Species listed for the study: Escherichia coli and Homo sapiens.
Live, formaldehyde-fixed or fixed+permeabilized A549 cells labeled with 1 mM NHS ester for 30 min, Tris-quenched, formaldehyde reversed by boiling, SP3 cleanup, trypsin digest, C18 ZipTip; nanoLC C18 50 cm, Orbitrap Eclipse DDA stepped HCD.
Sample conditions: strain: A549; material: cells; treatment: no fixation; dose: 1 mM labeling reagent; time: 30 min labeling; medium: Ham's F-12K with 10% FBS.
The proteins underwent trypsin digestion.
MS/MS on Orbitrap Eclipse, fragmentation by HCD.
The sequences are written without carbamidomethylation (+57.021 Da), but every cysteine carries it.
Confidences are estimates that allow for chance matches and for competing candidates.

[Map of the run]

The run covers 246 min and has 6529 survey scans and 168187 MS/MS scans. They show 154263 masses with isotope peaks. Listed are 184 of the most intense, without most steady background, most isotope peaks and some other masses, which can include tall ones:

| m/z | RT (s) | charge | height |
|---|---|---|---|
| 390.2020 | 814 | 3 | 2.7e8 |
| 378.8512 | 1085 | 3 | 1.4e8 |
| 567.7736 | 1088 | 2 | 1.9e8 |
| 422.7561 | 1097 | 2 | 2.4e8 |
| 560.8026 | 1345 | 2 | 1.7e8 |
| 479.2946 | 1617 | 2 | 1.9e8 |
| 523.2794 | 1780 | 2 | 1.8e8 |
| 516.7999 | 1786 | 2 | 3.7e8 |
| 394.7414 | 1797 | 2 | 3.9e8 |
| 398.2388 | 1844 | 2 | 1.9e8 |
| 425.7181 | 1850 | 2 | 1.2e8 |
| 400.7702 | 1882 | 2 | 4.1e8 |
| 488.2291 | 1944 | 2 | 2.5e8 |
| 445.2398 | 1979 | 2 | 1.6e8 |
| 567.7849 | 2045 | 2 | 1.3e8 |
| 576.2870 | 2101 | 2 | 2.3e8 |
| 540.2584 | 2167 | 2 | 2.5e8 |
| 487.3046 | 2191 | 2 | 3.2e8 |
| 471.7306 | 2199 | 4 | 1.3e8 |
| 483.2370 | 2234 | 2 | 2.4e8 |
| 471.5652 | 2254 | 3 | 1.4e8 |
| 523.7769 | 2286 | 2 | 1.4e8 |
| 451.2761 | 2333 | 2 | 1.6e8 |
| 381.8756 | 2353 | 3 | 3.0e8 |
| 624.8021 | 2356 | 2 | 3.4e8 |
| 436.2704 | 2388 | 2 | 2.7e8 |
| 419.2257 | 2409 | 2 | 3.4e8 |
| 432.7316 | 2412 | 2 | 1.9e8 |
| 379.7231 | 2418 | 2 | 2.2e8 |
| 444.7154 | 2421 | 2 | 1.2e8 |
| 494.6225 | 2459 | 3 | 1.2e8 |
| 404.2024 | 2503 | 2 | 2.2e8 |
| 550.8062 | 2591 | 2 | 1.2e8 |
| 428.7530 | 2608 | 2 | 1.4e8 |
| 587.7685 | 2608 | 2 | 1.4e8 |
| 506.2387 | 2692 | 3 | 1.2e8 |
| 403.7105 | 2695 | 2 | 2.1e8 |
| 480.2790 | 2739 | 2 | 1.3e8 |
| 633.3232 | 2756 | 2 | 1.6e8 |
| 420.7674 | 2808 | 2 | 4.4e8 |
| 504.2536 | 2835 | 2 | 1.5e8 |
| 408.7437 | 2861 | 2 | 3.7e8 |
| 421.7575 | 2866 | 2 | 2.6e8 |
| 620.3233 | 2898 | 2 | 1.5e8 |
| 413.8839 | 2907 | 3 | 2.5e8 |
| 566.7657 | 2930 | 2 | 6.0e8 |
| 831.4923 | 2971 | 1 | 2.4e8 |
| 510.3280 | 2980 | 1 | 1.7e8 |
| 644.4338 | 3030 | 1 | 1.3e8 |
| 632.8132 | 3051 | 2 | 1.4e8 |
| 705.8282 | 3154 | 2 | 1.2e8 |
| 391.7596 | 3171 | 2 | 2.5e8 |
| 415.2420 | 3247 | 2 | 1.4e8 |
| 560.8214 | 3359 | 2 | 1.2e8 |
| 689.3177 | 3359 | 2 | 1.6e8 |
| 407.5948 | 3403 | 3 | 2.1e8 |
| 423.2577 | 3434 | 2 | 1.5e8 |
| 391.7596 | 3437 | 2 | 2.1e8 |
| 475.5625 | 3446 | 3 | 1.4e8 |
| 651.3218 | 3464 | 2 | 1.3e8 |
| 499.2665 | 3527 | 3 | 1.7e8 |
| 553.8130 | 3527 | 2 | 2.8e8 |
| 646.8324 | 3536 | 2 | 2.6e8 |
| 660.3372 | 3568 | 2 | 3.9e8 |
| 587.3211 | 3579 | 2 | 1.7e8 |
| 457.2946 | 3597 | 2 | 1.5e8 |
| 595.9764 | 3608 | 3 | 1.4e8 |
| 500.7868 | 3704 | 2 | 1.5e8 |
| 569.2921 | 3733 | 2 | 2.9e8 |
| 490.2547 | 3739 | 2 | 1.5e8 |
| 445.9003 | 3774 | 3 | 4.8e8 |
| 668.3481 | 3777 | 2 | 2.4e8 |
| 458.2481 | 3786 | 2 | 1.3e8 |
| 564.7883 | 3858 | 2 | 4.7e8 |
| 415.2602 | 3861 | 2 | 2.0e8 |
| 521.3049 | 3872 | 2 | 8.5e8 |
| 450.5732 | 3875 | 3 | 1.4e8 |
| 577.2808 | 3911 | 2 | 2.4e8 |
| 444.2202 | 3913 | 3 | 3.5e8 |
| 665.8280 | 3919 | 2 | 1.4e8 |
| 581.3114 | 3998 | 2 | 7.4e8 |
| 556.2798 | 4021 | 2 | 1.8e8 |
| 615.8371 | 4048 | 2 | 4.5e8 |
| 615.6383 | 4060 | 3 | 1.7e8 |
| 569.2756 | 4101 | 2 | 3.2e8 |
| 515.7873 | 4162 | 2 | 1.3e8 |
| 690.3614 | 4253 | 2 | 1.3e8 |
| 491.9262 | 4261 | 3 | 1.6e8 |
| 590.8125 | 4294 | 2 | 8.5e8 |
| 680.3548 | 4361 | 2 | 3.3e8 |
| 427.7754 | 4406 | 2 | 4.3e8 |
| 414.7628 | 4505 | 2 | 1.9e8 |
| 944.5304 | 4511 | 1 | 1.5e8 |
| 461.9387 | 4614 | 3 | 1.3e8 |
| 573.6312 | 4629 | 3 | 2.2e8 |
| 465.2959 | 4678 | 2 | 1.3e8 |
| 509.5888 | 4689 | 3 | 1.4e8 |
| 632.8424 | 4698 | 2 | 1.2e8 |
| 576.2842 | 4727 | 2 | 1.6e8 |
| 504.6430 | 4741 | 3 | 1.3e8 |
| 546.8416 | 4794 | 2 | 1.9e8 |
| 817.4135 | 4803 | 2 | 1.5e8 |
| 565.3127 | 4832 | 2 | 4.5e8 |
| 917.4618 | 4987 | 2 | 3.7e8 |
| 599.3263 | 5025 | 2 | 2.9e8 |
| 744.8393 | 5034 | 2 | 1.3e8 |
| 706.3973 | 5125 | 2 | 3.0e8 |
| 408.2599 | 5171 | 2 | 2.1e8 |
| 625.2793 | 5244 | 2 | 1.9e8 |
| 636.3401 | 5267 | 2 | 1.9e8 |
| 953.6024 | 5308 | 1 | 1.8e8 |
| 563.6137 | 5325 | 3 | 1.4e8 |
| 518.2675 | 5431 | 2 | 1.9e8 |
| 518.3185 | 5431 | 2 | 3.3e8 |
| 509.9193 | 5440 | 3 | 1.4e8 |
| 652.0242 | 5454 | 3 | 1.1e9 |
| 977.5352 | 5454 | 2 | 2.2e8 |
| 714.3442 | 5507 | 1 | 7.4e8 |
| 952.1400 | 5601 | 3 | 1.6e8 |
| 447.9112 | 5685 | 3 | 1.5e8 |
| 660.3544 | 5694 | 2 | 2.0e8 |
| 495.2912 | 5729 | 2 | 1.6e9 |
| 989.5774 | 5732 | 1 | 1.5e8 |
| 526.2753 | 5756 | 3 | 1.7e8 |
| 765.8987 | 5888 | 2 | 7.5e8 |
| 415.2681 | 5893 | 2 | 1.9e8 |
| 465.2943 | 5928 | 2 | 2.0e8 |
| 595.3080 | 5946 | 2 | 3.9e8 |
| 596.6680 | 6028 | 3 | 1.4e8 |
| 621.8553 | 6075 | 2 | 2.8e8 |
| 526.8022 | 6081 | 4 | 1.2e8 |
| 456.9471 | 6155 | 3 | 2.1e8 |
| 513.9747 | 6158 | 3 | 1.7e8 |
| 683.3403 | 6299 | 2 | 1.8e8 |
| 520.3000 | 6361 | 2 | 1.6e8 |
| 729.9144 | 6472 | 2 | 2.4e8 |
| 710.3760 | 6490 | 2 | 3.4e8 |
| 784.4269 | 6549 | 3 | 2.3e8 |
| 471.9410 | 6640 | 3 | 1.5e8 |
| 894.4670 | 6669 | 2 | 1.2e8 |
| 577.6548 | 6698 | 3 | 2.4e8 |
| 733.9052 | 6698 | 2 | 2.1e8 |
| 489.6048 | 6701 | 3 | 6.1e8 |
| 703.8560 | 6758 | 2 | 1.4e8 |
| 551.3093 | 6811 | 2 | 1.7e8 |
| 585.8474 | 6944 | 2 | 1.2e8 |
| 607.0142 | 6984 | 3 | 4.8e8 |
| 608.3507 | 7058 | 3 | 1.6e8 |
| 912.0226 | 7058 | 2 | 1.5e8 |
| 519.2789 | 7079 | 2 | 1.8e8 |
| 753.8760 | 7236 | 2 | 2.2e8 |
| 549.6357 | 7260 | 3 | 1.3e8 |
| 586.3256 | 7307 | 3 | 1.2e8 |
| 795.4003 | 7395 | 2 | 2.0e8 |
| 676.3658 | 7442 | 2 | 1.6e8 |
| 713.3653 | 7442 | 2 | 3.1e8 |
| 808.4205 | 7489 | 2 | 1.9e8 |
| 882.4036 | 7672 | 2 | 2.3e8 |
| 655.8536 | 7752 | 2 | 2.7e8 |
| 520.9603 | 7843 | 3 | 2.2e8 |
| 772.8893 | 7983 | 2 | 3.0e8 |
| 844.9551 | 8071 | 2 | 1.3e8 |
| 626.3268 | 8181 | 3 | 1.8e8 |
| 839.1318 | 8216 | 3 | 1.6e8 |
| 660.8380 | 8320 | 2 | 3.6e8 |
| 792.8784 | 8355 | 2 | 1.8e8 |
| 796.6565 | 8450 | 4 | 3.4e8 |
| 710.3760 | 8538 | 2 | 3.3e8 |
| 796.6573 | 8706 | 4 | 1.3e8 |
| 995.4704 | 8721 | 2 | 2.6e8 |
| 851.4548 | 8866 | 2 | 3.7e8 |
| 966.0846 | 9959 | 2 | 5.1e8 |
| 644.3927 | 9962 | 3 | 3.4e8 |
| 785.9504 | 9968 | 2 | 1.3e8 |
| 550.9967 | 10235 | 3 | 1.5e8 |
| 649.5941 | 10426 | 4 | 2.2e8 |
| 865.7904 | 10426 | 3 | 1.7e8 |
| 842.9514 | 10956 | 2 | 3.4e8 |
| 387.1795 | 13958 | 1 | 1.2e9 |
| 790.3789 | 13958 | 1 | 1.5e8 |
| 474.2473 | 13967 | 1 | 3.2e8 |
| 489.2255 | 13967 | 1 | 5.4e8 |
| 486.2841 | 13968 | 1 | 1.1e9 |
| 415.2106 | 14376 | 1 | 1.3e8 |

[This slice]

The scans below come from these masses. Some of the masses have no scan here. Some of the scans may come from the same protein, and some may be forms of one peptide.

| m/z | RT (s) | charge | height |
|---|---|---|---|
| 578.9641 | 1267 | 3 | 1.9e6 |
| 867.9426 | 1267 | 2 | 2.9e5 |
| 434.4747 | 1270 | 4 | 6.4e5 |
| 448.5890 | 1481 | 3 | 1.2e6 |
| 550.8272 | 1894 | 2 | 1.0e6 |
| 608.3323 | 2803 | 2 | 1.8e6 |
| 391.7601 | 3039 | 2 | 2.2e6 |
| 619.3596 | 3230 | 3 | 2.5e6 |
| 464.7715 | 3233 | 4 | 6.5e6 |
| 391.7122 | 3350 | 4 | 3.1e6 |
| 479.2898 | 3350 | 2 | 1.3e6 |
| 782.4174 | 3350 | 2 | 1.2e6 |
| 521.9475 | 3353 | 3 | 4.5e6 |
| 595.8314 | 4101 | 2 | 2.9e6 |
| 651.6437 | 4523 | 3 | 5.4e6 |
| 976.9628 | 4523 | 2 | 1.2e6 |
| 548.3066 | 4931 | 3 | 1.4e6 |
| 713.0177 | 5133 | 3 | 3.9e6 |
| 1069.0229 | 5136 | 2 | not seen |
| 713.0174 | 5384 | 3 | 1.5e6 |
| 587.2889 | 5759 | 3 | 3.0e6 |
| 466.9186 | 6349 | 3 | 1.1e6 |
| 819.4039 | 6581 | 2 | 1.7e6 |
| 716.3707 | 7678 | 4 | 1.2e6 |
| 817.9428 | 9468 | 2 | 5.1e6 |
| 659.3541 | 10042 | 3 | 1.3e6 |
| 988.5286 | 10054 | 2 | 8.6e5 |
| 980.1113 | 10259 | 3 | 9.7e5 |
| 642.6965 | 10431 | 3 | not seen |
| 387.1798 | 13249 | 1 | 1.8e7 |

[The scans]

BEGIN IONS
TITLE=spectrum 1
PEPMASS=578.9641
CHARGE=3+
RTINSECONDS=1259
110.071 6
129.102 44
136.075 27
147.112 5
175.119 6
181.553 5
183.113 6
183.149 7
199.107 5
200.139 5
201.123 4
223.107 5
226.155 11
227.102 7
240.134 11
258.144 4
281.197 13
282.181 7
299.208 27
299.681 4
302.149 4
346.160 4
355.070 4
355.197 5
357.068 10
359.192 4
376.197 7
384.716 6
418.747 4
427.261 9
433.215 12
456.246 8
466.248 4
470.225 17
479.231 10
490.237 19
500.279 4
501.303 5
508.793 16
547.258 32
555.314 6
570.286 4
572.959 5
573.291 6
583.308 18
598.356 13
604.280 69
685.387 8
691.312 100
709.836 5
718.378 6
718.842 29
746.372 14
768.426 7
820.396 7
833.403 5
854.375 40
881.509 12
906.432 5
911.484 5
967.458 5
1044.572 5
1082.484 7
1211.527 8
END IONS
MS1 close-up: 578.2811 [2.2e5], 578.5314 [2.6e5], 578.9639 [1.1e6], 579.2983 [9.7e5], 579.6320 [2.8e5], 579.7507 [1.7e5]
Peptide: KAVPKEDIYSGGGGGGSR
Assignment confidence: 99%
Identified fragments:
- immonium Y, 136.075
- y1, 175.119
- b2-17, 183.113
- b2, 200.139
- int. PK, 226.155
- int. KE-18, 240.134
- int. KE, 258.144
- b3-18, 281.197
- b3-17, 282.181
- b3, 299.208
- y3-17, 302.149
- y9(2+), 346.160
- int. PKE, 355.197
- y4, 376.197
- b7(2+), 384.716
- y5, 433.215
- int. PKED, 470.225
- y6, 490.237
- y7, 547.258
- precursor-18(3+), 572.959
- precursor-17(3+), 573.291
- int. PKEDI, 583.308
- y8, 604.280
- y9, 691.312
- y15-18(2+), 709.836
- y15(2+), 718.842
- int. PKEDIY, 746.372
- b7, 768.426
- y10, 854.375
- b8, 881.509
- y11, 967.458
- b9, 1044.572
- y12, 1082.484
- y13, 1211.527

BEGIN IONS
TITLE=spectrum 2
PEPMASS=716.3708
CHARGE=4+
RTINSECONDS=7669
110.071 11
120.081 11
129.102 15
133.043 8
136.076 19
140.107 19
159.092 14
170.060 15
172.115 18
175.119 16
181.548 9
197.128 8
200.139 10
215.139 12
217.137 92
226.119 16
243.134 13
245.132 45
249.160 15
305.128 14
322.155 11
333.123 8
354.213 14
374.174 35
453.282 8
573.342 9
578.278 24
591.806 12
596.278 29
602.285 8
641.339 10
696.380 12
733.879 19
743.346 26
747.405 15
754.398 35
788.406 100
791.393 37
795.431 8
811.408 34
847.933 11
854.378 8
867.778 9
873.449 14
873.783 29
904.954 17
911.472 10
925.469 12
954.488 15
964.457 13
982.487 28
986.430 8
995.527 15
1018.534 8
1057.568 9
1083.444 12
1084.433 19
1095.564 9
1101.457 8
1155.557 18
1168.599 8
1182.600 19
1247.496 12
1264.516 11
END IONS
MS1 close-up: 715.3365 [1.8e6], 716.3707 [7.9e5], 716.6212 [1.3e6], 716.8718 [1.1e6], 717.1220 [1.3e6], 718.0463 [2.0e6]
Peptide: MLEIDPQKVNIN[Deamidated]GGAVSLGHPIGMSGAR
Assignment confidence: 98%
Identified fragments:
- immonium H, 110.071
- y1, 175.119
- int. LE-28, 215.139
- a2, 217.137
- int. PQ, 226.119
- int. LE, 243.134
- b2, 245.132
- int. GMSG, 333.123
- int. PQK, 354.213
- b3, 374.174
- int. PQKV, 453.282
- y12(2+), 591.806
- b5, 602.285
- y16(2+), 733.879
- y23(3+), 754.398
- y8, 788.406
- b15(2+), 791.393
- y18(2+), 847.933
- y26(3+), 873.449
- y26(3+)+i, 873.783
- y19(2+), 904.954
- y9, 925.469
- y20(2+), 954.488
- y10, 982.487
- y21(2+), 1018.534
- y11, 1095.564
- b10, 1168.599
- y12, 1182.600

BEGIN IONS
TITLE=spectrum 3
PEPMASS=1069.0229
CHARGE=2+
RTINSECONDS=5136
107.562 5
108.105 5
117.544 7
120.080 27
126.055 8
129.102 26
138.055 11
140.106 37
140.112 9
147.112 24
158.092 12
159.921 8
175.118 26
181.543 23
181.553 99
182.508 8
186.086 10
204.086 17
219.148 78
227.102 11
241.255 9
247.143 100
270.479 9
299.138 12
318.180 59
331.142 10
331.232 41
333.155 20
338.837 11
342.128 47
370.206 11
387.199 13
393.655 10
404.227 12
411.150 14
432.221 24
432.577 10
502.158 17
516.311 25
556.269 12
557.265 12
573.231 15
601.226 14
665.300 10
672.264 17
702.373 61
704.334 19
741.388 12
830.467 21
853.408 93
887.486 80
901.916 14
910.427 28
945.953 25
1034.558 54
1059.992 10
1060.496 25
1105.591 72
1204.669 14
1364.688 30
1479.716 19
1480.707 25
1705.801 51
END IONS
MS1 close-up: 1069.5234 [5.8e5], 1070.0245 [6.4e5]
Peptide: VFANPEDCVAFGKGENAK[Propionyl]K
Assignment confidence: 90%
Identified fragments:
- immonium F, 120.080
- y1-18, 129.102
- y1, 147.112
- int. AN-28, 158.092
- int. AN, 186.086
- a2, 219.148
- int. PE, 227.102
- b2, 247.143
- b3, 318.180
- int. CVA, 331.142
- y2, 331.232
- int. FAN, 333.155
- int. PED, 342.128
- int. NAK[Propionyl], 370.206
- a4, 404.227
- b4, 432.221
- int. PEDC, 502.158
- y4, 516.311
- int. PEDCV, 601.226
- int. PEDCVA, 672.264
- y6, 702.373
- y7, 830.467
- y15(2+), 853.408
- y8, 887.486
- y16-17(2+), 901.916
- y16(2+), 910.427
- y17(2+), 945.953
- y9, 1034.558
- precursor-17(2+), 1060.496
- y10, 1105.591
- y11, 1204.669
- y12, 1364.688
- y13, 1479.716
- y13+i, 1480.707
- y15, 1705.801

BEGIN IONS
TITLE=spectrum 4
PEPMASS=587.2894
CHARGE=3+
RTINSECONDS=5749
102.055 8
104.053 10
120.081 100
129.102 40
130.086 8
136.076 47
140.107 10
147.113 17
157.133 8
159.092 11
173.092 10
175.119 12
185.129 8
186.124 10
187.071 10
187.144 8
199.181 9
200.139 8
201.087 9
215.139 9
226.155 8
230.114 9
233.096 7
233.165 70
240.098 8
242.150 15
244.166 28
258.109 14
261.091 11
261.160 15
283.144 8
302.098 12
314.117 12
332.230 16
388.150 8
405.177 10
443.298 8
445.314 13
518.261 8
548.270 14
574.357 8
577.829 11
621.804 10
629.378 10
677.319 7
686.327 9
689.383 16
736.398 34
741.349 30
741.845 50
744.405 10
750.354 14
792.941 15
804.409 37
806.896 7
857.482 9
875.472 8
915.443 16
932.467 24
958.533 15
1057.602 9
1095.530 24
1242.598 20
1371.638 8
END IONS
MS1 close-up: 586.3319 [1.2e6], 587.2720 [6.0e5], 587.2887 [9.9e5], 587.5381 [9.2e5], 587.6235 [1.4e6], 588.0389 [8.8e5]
Peptide: FLQEFYQDDELGKK
Assignment confidence: 99%
Identified fragments:
- immonium E, 102.055
- immonium F, 120.081
- y1-18, 129.102
- y1-17, 130.086
- immonium Y, 136.076
- y1, 147.113
- int. GK, 186.124
- int. QE-28, 230.114
- a2, 233.165
- int. QE-18, 240.098
- int. LQ, 242.150
- int. QE, 258.109
- b2, 261.160
- y3, 332.230
- int. QEF, 405.177
- y4, 445.314
- b4, 518.261
- y9(2+), 548.270
- y5, 574.357
- y10(2+), 621.804
- y11-18(2+), 677.319
- y11(2+), 686.327
- y6, 689.383
- y12-18(2+), 741.349
- y12-17(2+), 741.845
- y12(2+), 750.354
- y7, 804.409
- y13(2+), 806.896
- y8-17, 915.443
- y8, 932.467
- y9, 1095.530
- y10, 1242.598
- y11, 1371.638

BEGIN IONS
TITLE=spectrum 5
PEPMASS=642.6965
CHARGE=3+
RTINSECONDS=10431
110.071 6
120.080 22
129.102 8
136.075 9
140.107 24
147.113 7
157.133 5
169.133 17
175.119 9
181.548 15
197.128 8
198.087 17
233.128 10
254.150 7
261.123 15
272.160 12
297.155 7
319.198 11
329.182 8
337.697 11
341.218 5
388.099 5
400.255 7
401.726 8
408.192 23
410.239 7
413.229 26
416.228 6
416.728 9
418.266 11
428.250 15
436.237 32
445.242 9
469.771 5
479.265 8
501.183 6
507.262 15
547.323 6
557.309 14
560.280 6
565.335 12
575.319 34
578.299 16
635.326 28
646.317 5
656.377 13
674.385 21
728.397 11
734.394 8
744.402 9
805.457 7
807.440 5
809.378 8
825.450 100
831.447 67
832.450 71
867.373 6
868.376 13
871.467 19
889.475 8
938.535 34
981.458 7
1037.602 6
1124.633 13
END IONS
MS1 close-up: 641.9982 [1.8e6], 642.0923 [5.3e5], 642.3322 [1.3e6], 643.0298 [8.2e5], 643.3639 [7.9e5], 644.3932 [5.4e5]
Peptide: SK[Propionyl]GVFVQSVLPYFVATK
Assignment confidence: 85%
Identified fragments:
- immonium F, 120.080
- y1-18, 129.102
- immonium Y, 136.075
- y1, 147.113
- int. PY-28, 233.128
- b2-18, 254.150
- int. PY, 261.123
- b2, 272.160
- y3, 319.198
- b3, 329.182
- b6(2+), 337.697
- int. K[Propionyl]GV, 341.218
- y4-18, 400.255
- b7(2+), 401.726
- int. PYF, 408.192
- b4-18, 410.239
- y7(2+), 413.229
- y4, 418.266
- b4, 428.250
- b8-18(2+), 436.237
- b8(2+), 445.242
- y8(2+), 469.771
- int. PYFV, 507.262
- y5-18, 547.323
- b5-18, 557.309
- y5, 565.335
- b5, 575.319
- int. PYFVA, 578.299
- b6-18, 656.377
- b6, 674.385
- y6, 728.397
- y7-18, 807.440
- y7, 825.450
- b15-17(2+), 831.447
- b8-18, 871.467
- b8, 889.475
- y8, 938.535
- y9, 1037.602
- y10, 1124.633

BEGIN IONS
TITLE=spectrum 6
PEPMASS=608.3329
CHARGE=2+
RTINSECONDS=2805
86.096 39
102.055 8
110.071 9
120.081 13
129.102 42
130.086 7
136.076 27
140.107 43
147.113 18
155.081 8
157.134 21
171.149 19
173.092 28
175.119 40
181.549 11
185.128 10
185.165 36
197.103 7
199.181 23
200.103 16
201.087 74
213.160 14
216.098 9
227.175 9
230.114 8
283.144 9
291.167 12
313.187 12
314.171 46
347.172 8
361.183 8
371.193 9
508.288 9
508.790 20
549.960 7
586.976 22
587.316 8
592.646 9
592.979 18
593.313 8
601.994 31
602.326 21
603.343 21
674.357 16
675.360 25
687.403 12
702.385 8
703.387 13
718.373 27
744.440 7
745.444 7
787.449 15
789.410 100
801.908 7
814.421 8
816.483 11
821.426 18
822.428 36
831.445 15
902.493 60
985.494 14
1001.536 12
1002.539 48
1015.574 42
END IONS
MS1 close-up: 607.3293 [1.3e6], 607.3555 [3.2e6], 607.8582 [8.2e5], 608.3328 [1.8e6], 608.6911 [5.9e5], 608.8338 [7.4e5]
Peptide: AEIIADK[Propionyl]QSGK
Assignment confidence: 90%
Identified fragments:
- immonium L/I, 86.096
- immonium E, 102.055
- y1-18, 129.102
- y1-17, 130.086
- y1, 147.113
- a2, 173.092
- b2, 201.087
- y3, 291.167
- b3, 314.171
- int. ADK[Propionyl], 371.193
- y9(2+), 508.288
- y5, 603.343
- y6, 718.373
- y7, 789.410
- y8, 902.493
- y9, 1015.574

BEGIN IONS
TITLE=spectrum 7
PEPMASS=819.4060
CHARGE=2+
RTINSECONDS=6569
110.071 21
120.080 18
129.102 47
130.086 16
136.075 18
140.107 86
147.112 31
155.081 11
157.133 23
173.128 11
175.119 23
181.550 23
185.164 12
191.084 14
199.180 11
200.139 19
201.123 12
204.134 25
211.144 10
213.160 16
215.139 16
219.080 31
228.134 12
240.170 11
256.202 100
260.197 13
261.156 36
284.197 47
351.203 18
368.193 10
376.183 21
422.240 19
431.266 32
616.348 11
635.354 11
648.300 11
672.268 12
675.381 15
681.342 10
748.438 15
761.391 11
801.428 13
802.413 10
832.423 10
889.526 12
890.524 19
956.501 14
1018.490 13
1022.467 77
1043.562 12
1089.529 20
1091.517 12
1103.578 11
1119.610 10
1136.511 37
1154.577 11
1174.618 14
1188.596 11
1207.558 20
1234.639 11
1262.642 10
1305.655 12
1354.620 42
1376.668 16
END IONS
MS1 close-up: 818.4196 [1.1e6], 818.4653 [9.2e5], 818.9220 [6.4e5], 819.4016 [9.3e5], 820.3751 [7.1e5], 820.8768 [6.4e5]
Peptide: K[Propionyl]VFANPEDCVAFGK
Assignment confidence: 90%
Identified fragments:
- immonium F, 120.080
- y1-18, 129.102
- y1-17, 130.086
- y1, 147.112
- a1, 157.133
- y2, 204.134
- a2, 256.202
- b2, 284.197
- y3, 351.203
- y4, 422.240
- b3, 431.266
- b5, 616.348
- int. PEDCVA, 672.268
- y6, 681.342
- y9, 1022.467
- y10, 1136.511
- y11, 1207.558
- y12, 1354.620

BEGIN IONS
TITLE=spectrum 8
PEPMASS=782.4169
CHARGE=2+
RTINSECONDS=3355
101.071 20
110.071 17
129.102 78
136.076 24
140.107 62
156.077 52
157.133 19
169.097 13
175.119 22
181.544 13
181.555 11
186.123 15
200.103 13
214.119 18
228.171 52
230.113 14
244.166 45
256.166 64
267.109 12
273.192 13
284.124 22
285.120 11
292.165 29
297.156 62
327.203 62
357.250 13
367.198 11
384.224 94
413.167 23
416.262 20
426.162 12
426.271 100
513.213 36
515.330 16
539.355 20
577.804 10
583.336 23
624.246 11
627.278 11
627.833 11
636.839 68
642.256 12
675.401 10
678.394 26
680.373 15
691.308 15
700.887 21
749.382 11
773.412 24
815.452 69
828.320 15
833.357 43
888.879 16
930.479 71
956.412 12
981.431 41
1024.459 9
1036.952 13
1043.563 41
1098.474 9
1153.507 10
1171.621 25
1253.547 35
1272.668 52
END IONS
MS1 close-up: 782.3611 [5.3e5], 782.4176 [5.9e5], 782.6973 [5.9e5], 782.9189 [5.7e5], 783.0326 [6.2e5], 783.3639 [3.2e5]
Peptide: YKTQIDHYVGIAR
Assignment confidence: 99%
Identified fragments:
- immonium Q, 101.071
- immonium H, 110.071
- immonium Y, 136.076
- y1, 175.119
- b2, 292.165
- y4, 416.262
- y5, 515.330
- y10-17(2+), 577.804
- y11-18(2+), 627.833
- y11(2+), 636.839
- y6, 678.394
- y12(2+), 700.887
- b6, 749.382
- precursor-18(2+), 773.412
- y7, 815.452
- y8, 930.479
- y9, 1043.563
- y10, 1171.621
- y11, 1272.668

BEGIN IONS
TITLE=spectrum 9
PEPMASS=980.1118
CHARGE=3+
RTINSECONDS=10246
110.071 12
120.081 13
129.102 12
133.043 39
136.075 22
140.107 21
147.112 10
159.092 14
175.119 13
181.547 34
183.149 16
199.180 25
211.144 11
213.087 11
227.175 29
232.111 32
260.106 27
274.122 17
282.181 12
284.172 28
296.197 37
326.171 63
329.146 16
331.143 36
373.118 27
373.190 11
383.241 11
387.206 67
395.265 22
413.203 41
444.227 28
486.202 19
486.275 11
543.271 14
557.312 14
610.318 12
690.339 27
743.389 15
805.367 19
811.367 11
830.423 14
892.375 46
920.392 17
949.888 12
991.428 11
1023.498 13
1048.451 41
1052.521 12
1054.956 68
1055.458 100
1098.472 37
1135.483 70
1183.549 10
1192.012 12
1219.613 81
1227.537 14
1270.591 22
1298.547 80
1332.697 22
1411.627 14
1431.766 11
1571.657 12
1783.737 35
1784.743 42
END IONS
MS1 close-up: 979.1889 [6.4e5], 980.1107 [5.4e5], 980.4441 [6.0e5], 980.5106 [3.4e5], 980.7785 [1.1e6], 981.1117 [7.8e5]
Peptide: LLCVAWSPLDPDCIYSGADDFCVHK
Assignment confidence: 99%
Identified fragments:
- immonium H, 110.071
- immonium F, 120.081
- y1-18, 129.102
- immonium C(cam), 133.043
- immonium Y, 136.075
- y1, 147.112
- immonium W, 159.092
- int. PL-28, 183.149
- a2, 199.180
- int. PL, 211.144
- int. DP, 213.087
- b2, 227.175
- int. CV-28, 232.111
- int. CV, 260.106
- int. LC, 274.122
- y2, 284.172
- int. PLD, 326.171
- int. CVA, 331.143
- int. PDC, 373.118
- int. LCV, 373.190
- y3, 383.241
- b3, 387.206
- int. SPLD, 413.203
- int. LCVA, 444.227
- int. PDCI, 486.202
- b4, 486.275
- y4, 543.271
- b5, 557.312
- y5, 690.339
- b6, 743.389
- y6, 805.367
- b7, 830.423
- y15(2+), 892.375
- y7, 920.392
- y16(2+), 949.888
- y8, 991.428
- y9, 1048.451
- y18(2+), 1054.956
- y18(2+)+i, 1055.458
- y19(2+), 1098.472
- y10, 1135.483
- y11, 1298.547
- y12, 1411.627
- y13, 1571.657
- y15, 1783.737
- y15+i, 1784.743

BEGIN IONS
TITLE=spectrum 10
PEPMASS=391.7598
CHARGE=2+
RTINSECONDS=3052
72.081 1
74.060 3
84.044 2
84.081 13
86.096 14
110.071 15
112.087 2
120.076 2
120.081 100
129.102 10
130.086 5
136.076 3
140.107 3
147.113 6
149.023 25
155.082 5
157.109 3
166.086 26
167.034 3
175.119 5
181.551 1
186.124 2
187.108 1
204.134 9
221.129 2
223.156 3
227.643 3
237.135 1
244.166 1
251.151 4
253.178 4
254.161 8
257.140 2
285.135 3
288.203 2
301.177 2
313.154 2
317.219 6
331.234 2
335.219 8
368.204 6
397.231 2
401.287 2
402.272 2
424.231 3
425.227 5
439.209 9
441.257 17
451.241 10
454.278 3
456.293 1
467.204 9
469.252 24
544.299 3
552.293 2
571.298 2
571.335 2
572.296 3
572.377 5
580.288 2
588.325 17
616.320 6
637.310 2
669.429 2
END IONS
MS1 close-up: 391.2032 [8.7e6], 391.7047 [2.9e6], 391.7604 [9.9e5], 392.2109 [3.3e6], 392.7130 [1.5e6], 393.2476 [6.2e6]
Peptide: LPVVGIGK
Assignment confidence: 85%
Identified fragments:
- immonium V, 72.081
- immonium K-17, 84.081
- immonium L/I, 86.096
- y1-18, 129.102
- y1-17, 130.086
- y1, 147.113
- y2-18, 186.124
- y2-17, 187.108
- y2, 204.134
- y3, 317.219
- y7(2+), 335.219
- y6, 572.377
- y7, 669.429

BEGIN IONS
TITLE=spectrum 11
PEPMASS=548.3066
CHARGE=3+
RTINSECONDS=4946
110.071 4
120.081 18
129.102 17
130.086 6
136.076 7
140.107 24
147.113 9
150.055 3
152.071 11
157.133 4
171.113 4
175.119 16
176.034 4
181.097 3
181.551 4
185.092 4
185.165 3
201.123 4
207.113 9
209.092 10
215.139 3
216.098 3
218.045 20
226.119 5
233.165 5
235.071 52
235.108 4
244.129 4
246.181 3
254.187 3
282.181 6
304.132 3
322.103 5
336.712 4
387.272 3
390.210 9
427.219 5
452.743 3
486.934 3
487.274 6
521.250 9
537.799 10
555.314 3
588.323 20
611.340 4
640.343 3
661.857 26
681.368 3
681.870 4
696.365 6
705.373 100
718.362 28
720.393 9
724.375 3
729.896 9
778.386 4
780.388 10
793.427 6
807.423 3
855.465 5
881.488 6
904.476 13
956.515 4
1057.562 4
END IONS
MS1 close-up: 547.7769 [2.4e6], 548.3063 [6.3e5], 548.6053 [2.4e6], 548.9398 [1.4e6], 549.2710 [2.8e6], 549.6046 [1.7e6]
Peptide: K[Propionyl]PTLDKPSPETFVK
Assignment confidence: 75%
Identified fragments:
- immonium F, 120.081
- y1-18, 129.102
- y1-17, 130.086
- y1, 147.113
- a1, 157.133
- y2, 246.181
- a2, 254.187
- b2, 282.181
- y8(2+), 452.743
- y13(3+), 486.934
- b5, 611.340
- y12(2+), 681.368
- y12(2+)+i, 681.870
- y6, 720.393
- y13(2+), 729.896
- y7, 807.423
- y8, 904.476

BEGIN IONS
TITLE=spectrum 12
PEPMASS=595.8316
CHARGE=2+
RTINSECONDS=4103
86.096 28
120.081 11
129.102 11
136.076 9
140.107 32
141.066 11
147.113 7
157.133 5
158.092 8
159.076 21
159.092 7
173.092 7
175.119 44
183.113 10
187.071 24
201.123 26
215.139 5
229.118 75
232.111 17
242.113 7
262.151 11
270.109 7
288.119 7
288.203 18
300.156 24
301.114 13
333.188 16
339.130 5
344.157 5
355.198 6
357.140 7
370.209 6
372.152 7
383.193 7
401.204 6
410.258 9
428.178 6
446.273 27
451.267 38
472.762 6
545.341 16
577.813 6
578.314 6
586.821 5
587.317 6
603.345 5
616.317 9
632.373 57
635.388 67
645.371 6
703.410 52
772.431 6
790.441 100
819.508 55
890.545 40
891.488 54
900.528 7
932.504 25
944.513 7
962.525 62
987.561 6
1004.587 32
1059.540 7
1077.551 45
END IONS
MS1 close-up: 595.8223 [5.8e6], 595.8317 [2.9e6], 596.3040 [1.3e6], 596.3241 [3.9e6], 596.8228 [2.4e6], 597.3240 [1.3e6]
Peptide: GENAK[Propionyl]K[Propionyl]YLR
Assignment confidence: 90%
Identified fragments:
- immonium L/I, 86.096
- immonium Y, 136.076
- y1-17, 158.092
- a2, 159.076
- y1, 175.119
- b2, 187.071
- y2, 288.203
- b3, 301.114
- a4, 344.157
- int. NAK[Propionyl], 370.209
- b4, 372.152
- y5(2+), 410.258
- y3, 451.267
- precursor-18(2+), 586.821
- precursor-17(2+), 587.317
- y4, 635.388
- y5, 819.508
- y6, 890.545
- y7-17, 987.561
- y7, 1004.587

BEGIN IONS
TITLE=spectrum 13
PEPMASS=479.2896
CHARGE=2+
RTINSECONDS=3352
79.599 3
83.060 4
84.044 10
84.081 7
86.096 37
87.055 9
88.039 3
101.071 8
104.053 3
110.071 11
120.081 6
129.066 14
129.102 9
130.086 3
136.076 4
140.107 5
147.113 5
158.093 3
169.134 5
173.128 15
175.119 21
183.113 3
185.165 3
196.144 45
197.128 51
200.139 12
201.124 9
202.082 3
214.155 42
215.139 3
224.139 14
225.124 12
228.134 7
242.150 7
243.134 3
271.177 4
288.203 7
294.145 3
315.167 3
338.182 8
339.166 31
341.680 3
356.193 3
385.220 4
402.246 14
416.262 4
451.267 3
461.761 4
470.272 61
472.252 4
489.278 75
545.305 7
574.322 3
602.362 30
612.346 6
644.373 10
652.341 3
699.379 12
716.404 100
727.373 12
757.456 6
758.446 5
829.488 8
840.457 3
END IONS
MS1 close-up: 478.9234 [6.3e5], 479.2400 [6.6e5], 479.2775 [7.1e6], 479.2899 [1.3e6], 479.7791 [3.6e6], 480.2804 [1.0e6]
Peptide: SLIVEGK[Propionyl]R
Assignment confidence: 35%
Identified fragments:
- immonium E-18, 84.044
- immonium L/I, 86.096
- y1-17, 158.093
- a2, 173.128
- y1, 175.119
- b2-18, 183.113
- b2, 201.124
- y3, 416.262
- y4, 545.305
- y5, 644.373
- y6, 757.456

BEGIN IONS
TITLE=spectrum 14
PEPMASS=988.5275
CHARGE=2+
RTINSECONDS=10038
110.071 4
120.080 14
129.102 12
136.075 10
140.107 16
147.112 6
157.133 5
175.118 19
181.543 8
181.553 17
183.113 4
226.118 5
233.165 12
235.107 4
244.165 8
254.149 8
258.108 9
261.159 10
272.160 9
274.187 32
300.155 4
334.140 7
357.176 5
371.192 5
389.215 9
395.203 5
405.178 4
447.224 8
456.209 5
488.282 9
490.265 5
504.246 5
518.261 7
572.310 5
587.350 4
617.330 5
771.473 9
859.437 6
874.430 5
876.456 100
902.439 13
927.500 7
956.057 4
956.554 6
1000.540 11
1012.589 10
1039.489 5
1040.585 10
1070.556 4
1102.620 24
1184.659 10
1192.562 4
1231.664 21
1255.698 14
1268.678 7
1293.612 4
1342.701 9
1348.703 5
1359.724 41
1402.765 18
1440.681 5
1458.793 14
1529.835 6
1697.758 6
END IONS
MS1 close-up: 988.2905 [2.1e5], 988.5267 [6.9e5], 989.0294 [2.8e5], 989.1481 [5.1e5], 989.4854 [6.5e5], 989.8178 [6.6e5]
Peptide: LFADAVQELLPQYK[Propionyl]ER
Assignment confidence: 90%
Identified fragments:
- immonium F, 120.080
- immonium Y, 136.075
- y1, 175.118
- int. PQ, 226.118
- a2, 233.165
- int. QE, 258.108
- b2, 261.159
- int. FAD, 334.140
- int. VQE, 357.176
- int. QEL, 371.192
- int. FADA, 405.178
- b4, 447.224
- y3, 488.282
- a5, 490.265
- b5, 518.261
- b6, 617.330
- y6-17, 859.437
- b8, 874.430
- y6, 876.456
- y8, 1102.620
- y9, 1231.664
- y10-17, 1342.701
- y10, 1359.724
- y11, 1458.793
- y12, 1529.835

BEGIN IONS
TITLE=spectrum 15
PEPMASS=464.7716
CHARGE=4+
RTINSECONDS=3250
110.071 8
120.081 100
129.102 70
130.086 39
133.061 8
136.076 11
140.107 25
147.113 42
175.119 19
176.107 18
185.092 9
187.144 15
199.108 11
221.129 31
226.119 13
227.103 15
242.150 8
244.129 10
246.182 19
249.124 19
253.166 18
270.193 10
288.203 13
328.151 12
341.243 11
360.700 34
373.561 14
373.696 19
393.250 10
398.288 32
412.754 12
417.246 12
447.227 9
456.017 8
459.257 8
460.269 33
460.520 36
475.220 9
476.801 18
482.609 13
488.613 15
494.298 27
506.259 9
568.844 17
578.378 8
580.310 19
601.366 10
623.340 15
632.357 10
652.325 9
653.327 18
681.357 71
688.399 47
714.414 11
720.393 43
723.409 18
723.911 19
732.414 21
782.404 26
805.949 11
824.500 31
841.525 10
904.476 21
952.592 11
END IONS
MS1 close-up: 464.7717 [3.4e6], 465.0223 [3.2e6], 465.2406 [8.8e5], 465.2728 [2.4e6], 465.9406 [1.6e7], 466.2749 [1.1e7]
Peptide: IRKPTLDKPSPETFVK
Assignment confidence: 99%
Identified fragments:
- immonium F, 120.081
- y1-18, 129.102
- y1-17, 130.086
- y1, 147.113
- int. PS, 185.092
- int. PT, 199.108
- int. PE, 227.103
- int. DK, 244.129
- y2, 246.182
- b2-17, 253.166
- b2, 270.193
- int. PET, 328.151
- y6(2+), 360.700
- y3, 393.250
- b3, 398.288
- b7(2+), 412.754
- precursor-18(4+), 460.269
- precursor-17(4+), 460.520
- int. PETF, 475.220
- b8(2+), 476.801
- b13(3+), 488.613
- y4, 494.298
- b10(2+), 568.844
- b5-18, 578.378
- y5, 623.340
- y6, 720.393
- b13-18(2+), 723.409
- b13-18(2+)+i, 723.911
- b13(2+), 732.414
- b14(2+), 805.949
- b7, 824.500
- y8, 904.476
- b8, 952.592
Probable co-eluting peptide: FTTYEIR, charge 2, m/z 465.24; its peaks: y1 175.119, b2 249.124, y2 288.203, y3 417.246, y4 580.310, y5 681.357, y6 782.404

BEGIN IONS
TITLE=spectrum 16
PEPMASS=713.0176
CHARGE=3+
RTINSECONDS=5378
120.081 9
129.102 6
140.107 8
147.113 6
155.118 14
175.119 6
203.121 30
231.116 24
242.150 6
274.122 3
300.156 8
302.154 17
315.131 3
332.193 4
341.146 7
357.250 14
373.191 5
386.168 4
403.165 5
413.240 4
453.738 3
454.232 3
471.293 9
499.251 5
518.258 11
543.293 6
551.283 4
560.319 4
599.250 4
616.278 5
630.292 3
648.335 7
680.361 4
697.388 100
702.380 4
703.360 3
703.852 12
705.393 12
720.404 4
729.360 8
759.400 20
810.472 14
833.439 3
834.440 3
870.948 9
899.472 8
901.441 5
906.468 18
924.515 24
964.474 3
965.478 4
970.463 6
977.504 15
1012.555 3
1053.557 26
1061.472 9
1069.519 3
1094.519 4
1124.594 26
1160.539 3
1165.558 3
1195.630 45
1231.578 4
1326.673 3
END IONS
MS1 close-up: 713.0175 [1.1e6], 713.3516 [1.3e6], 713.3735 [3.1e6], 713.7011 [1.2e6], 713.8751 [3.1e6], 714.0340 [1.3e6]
Peptide: KVFANPEDCVAFGK[Propionyl]GENAK
Assignment confidence: 90%
Identified fragments:
- immonium F, 120.081
- y1-18, 129.102
- y1, 147.113
- y3, 332.193
- y8(2+), 453.738
- y5, 518.258
- b5-17, 543.293
- b5, 560.319
- y6, 702.380
- y7, 759.400
- b8, 901.441
- y8, 906.468
- y9, 977.504
- b9, 1061.472
- b10, 1160.539
- b11, 1231.578

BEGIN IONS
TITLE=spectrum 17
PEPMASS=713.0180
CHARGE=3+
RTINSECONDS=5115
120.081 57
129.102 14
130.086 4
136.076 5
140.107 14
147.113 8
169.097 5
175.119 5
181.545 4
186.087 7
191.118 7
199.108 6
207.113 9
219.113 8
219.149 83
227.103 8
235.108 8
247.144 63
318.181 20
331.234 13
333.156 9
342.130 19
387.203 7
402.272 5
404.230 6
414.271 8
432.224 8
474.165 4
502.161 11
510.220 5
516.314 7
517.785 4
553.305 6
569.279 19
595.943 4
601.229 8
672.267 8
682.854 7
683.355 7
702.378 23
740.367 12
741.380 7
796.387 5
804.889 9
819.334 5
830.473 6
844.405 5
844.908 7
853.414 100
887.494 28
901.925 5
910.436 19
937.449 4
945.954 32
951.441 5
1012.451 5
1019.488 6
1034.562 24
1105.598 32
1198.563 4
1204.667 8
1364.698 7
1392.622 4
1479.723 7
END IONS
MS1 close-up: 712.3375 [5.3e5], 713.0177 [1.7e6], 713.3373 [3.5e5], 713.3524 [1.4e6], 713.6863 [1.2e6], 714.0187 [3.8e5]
Same neutral mass as scan 3, in a different charge state and at about the same time. Recurring here: scan 3's y9, y10, y11, y12, y13, y15(2+), y16(2+) and y17(2+).
Peptide: VFANPEDCVAFGKGENAK[Propionyl]K
Assignment confidence: 90%
Identified fragments:
- immonium F, 120.081
- y1-18, 129.102
- y1-17, 130.086
- y1, 147.113
- int. AN, 186.087
- int. FA-28, 191.118
- int. PE-28, 199.108
- int. FA, 219.113
- a2, 219.149
- int. PE, 227.103
- b2, 247.144
- b3, 318.181
- y2, 331.234
- int. FAN, 333.156
- int. PED, 342.130
- y3, 402.272
- a4, 404.230
- b4, 432.224
- int. PEDC, 502.161
- y4, 516.314
- y9(2+), 517.785
- y10(2+), 553.305
- int. PEDCV, 601.229
- int. PEDCVA, 672.267
- y12(2+), 682.854
- y12(2+)+i, 683.355
- y6, 702.378
- y13(2+), 740.367
- y14(2+), 804.889
- y7, 830.473
- y15-18(2+), 844.405
- y15-17(2+), 844.908
- y15(2+), 853.414
- y8, 887.494
- y16-17(2+), 901.925
- y16(2+), 910.436
- y17-17(2+), 937.449
- y17(2+), 945.954
- y18(2+), 1019.488
- y9, 1034.562
- y10, 1105.598
- y11, 1204.667
- y12, 1364.698
- y13, 1479.723

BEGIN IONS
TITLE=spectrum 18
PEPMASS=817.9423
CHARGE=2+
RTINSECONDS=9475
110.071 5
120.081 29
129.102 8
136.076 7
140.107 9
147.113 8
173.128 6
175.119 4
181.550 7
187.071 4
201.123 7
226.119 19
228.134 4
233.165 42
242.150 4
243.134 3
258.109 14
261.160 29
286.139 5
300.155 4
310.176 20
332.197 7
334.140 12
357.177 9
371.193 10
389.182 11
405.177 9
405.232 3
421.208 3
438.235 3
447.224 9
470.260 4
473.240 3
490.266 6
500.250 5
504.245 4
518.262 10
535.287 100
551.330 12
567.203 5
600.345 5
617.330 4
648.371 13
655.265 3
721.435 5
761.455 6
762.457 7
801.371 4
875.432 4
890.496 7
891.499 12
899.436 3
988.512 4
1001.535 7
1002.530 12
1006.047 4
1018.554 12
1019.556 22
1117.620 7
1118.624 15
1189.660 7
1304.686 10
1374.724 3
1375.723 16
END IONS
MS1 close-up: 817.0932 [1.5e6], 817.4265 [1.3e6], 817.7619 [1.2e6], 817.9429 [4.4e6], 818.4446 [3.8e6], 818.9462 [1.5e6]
Compared with scan 14, the neutral mass is about 341.17 Da lighter. Recurring here: that scan's b2, b4, b5 and b6. Shifted by that mass: that scan's y3 to 147.113 (y1 here), y6 to 535.287 (y4 here), y8 to 761.455 (y6 here), y9 to 890.496 (y7 here), y10 to 1018.554 (y8 here).
Peptide: LFADAVQELLPQYK
Assignment confidence: 99%
Identified fragments:
- immonium F, 120.081
- y1-18, 129.102
- immonium Y, 136.076
- y1, 147.113
- int. AD, 187.071
- int. PQ, 226.119
- int. VQ, 228.134
- a2, 233.165
- int. EL, 243.134
- int. QE, 258.109
- b2, 261.160
- int. DAV, 286.139
- y2, 310.176
- b3, 332.197
- int. FAD, 334.140
- int. VQE, 357.177
- int. QEL, 371.193
- int. PQY, 389.182
- int. FADA, 405.177
- y3-17, 421.208
- y3, 438.235
- b4, 447.224
- int. VQEL, 470.260
- a5, 490.266
- b5-18, 500.250
- b5, 518.262
- y4, 535.287
- b6, 617.330
- y5, 648.371
- y6, 761.455
- y7, 890.496
- y8-17, 1001.535
- y8, 1018.554
- y9, 1117.620
- y12, 1374.724

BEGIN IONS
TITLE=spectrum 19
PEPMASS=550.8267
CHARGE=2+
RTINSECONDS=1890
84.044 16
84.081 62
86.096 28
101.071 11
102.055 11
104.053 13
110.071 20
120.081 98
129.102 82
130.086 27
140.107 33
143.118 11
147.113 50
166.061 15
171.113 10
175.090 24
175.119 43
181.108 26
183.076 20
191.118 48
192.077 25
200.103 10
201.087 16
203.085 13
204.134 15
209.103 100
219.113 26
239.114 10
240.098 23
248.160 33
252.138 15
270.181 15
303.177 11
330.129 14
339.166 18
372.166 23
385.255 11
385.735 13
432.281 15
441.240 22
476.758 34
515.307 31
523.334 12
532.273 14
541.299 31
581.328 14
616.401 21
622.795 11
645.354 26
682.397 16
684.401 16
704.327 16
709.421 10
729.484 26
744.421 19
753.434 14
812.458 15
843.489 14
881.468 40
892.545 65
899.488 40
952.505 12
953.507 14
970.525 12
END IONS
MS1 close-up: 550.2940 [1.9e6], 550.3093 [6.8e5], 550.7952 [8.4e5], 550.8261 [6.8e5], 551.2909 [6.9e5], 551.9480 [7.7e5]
Peptide: AHYLK[Propionyl]K[Propionyl]TK
Assignment confidence: 90%
Identified fragments:
- immonium K-17, 84.081
- immonium L/I, 86.096
- immonium H, 110.071
- y1-18, 129.102
- y1-17, 130.086
- y1, 147.113
- a2, 181.108
- b2, 209.103
- y2, 248.160
- b3, 372.166
- y3, 432.281
- y7(2+), 515.307
- y4, 616.401
- y5, 729.484
- y6, 892.545

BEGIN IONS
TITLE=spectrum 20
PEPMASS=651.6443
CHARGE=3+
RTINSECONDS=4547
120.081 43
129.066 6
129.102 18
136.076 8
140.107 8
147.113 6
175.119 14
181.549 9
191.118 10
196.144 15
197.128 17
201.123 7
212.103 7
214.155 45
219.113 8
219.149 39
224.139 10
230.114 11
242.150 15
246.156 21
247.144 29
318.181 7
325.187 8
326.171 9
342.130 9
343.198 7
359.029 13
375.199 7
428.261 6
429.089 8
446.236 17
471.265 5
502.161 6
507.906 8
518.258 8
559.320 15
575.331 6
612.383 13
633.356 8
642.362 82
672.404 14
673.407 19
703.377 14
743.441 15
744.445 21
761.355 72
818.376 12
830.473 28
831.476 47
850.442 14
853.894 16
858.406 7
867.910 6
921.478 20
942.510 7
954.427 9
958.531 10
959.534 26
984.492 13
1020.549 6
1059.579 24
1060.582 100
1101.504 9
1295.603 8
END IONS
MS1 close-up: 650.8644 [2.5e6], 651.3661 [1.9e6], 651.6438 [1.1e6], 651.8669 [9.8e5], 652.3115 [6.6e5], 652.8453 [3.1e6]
Relative to scan 3, this peptide measures about 184.12 Da lighter. Shared peaks include that scan's b2, b3 and y1. Shifted by that mass: scan 3's y6 to 518.258 (y5 here), y8 to 703.377 (y7 here), y9 to 850.442 (y8 here), y10 to 921.478 (y9 here), y11 to 1020.549 (y10 here).
Peptide: VFANPEDCVAFGKGENAK
Assignment confidence: 99%
Identified fragments:
- immonium F, 120.081
- y1-18, 129.102
- y1, 147.113
- y2-17, 201.123
- a2, 219.149
- b2, 247.144
- b3, 318.181
- int. PED, 342.130
- int. PEDC, 502.161
- y5, 518.258
- y7, 703.377
- y14(2+), 761.355
- y15(2+), 818.376
- y8, 850.442
- y16(2+), 853.894
- y9, 921.478
- y10, 1020.549
- y12, 1295.603
Probable co-eluting peptide: QITQSALLAEAR, charge 2, m/z 650.86; its peaks: y1 175.119, b2 242.150, y2 246.156, b3 343.198, y3 375.199, y4 446.236, y5 559.320, y6 672.404, y7 743.441, y8 830.473, y9 958.531, y10 1059.579

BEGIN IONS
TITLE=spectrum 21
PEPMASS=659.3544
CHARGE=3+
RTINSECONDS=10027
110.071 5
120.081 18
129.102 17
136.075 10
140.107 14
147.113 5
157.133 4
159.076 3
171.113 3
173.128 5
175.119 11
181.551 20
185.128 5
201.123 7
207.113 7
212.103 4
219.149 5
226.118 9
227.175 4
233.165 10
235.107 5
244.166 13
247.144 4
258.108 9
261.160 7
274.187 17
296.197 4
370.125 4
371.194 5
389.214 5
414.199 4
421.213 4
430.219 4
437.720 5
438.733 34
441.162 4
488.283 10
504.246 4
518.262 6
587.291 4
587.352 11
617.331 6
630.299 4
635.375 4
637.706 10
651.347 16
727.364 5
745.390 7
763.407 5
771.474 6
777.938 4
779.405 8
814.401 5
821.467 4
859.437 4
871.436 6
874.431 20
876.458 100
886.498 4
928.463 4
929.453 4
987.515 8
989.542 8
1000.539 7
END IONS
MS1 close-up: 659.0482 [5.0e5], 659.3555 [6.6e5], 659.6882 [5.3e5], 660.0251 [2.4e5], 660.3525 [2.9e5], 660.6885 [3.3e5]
Same neutral mass as scan 14, at another charge and at about the same time. Shared peaks include scan 14's b2, b5, b6, b8, y1, y3 and y6.
Peptide: LFADAVQELLPQYK[Propionyl]ER
Assignment confidence: 90%
Identified fragments:
- immonium F, 120.081
- immonium Y, 136.075
- int. AV, 171.113
- y1, 175.119
- int. PQ, 226.118
- int. LL, 227.175
- a2, 233.165
- int. QE, 258.108
- b2, 261.160
- int. QEL, 371.194
- int. DAVQ, 414.199
- y6-17(2+), 430.219
- y6(2+), 438.733
- y3, 488.283
- b5, 518.262
- b6, 617.331
- y4, 651.347
- b7, 745.390
- y5, 779.405
- y6-17, 859.437
- b8, 874.431
- y6, 876.458
- b9, 987.515
- y7, 989.542

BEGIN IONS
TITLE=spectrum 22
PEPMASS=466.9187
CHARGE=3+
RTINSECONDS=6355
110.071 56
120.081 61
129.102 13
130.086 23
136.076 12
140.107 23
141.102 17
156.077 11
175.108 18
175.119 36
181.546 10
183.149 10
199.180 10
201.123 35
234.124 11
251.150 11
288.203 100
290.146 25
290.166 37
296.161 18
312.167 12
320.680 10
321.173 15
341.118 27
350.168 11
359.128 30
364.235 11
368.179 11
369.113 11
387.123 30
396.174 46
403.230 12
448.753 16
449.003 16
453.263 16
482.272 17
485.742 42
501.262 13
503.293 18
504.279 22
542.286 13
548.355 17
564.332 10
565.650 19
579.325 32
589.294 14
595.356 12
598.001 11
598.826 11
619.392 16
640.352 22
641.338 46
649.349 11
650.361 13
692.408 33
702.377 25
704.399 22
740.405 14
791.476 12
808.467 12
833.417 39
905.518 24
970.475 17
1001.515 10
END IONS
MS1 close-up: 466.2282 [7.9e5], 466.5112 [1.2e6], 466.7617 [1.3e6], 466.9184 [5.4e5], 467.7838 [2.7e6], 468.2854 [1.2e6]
Peptide: TTLLHMLK[Propionyl]DDR
Assignment confidence: 85%
Identified fragments:
- immonium H, 110.071
- a2, 175.108
- y1, 175.119
- y2, 290.146
- int. LLH, 364.235
- y7(2+), 485.742
- y8(2+), 542.286
- y4, 589.294
- y9(2+), 598.826
- y10(2+), 649.349
- y5, 702.377
- y6, 833.417
- y7, 970.475

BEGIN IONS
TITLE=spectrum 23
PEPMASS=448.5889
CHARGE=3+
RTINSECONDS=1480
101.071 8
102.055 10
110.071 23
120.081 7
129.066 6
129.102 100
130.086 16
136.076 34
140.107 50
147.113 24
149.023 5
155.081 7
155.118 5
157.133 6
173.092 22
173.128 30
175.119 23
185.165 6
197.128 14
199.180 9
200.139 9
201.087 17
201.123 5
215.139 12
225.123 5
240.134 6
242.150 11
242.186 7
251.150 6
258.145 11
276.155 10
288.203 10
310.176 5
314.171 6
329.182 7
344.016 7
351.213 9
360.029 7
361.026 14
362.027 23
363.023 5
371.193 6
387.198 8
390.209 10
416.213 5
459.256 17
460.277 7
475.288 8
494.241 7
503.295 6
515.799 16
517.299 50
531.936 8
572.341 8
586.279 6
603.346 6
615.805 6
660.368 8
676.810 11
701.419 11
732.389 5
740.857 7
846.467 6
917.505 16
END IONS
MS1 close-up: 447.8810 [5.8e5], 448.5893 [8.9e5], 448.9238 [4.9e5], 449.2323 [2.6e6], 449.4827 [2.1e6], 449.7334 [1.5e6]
Against scan 6, this peptide measures about 128.09 Da heavier. Shared peaks include that scan's b2, b3 and y1. Moved by the same mass, divided by the ion's charge: scan 6's y6 to 846.467 (y7 here), y7 to 917.505 (y8 here), y9(2+) to 572.341 (y10(2+) here).
Peptide: AEIIADKQSGK[Propionyl]K
Assignment confidence: 85%
Identified fragments:
- immonium Q, 101.071
- immonium E, 102.055
- y1-18, 129.102
- y1-17, 130.086
- y1, 147.113
- a2, 173.092
- b2, 201.087
- b3, 314.171
- y8(2+), 459.256
- y4, 475.288
- y9(2+), 515.799
- y10(2+), 572.341
- y5, 603.346
- y7, 846.467
- y8, 917.505

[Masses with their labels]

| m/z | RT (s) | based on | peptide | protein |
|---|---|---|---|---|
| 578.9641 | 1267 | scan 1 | KAVPKEDIYSGGGGGGSR | HNRNPA0 |
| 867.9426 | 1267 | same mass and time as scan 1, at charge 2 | KAVPKEDIYSGGGGGGSR | HNRNPA0 |
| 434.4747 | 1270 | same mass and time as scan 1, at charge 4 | KAVPKEDIYSGGGGGGSR | HNRNPA0 |
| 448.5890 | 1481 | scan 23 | AEIIADKQSGK[Propionyl]K | HNRNPA0 |
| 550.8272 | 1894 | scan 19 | AHYLK[Propionyl]K[Propionyl]TK | HSD17B12 |
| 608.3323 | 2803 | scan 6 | AEIIADK[Propionyl]QSGK | HNRNPA0 |
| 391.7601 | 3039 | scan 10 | LPVVGIGK | - |
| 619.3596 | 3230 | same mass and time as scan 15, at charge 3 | IRKPTLDKPSPETFVK | HSD17B12 |
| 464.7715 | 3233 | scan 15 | IRKPTLDKPSPETFVK | HSD17B12 |
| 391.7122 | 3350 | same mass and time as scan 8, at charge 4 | YKTQIDHYVGIAR | RTN3 |
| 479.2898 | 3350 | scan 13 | SLIVEGK[Propionyl]R (only a guess) | DEK, if the peptide is right |
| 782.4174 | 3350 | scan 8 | YKTQIDHYVGIAR | RTN3 |
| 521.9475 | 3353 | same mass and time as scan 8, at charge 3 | YKTQIDHYVGIAR | RTN3 |
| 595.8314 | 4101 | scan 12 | GENAK[Propionyl]K[Propionyl]YLR | MGST1 |
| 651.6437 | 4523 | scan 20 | VFANPEDCVAFGKGENAK | MGST1 |
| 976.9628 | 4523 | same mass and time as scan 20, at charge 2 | VFANPEDCVAFGKGENAK | MGST1 |
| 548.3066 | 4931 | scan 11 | K[Propionyl]PTLDKPSPETFVK (uncertain) | HSD17B12, if the peptide is right |
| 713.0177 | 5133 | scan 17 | VFANPEDCVAFGKGENAK[Propionyl]K | MGST1 |
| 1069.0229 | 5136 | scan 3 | VFANPEDCVAFGKGENAK[Propionyl]K | MGST1 |
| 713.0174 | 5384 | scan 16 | KVFANPEDCVAFGK[Propionyl]GENAK | MGST1 |
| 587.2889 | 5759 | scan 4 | FLQEFYQDDELGKK | MCM7 |
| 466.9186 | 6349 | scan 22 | TTLLHMLK[Propionyl]DDR | SAR1A (or a close relative) |
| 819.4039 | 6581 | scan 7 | K[Propionyl]VFANPEDCVAFGK | MGST1 |
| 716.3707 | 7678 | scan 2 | MLEIDPQKVNIN[Deamidated]GGAVSLGHPIGMSGAR | ACAT1 |
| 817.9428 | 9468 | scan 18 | LFADAVQELLPQYK | MCM7 |
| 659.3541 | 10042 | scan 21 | LFADAVQELLPQYK[Propionyl]ER | MCM7 |
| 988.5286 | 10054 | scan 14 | LFADAVQELLPQYK[Propionyl]ER | MCM7 |
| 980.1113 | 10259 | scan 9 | LLCVAWSPLDPDCIYSGADDFCVHK | GEMIN5 |
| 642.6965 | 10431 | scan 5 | SK[Propionyl]GVFVQSVLPYFVATK | HSD17B12 |
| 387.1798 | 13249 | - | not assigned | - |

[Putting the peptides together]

- Scans 1, 6 and 23: 3 peptides of Heterogeneous nuclear ribonucleoprotein A0 (HNRNPA0, Q13151). These scans cover residues 127-138 and 172-189 of its 305 residues.
- Scans 3, 7, 12, 16, 17 and 20: 5 peptides of Microsomal glutathione S-transferase 1 (MGST1, P10620). These scans cover residues 42-64 of its 155 residues.
- Scans 4, 14, 18 and 21: 3 peptides of DNA replication licensing factor MCM7 (MCM7, P33993). These scans cover residues 16-29 and 76-91 of its 719 residues.
- Scans 5, 15 and 19: 3 peptides of Very-long-chain 3-oxoacyl-CoA reductase (HSD17B12, Q53GQ0). These scans cover residues 222-238, 242-257 and 303-310 of its 312 residues. Scan 11 may belong here too.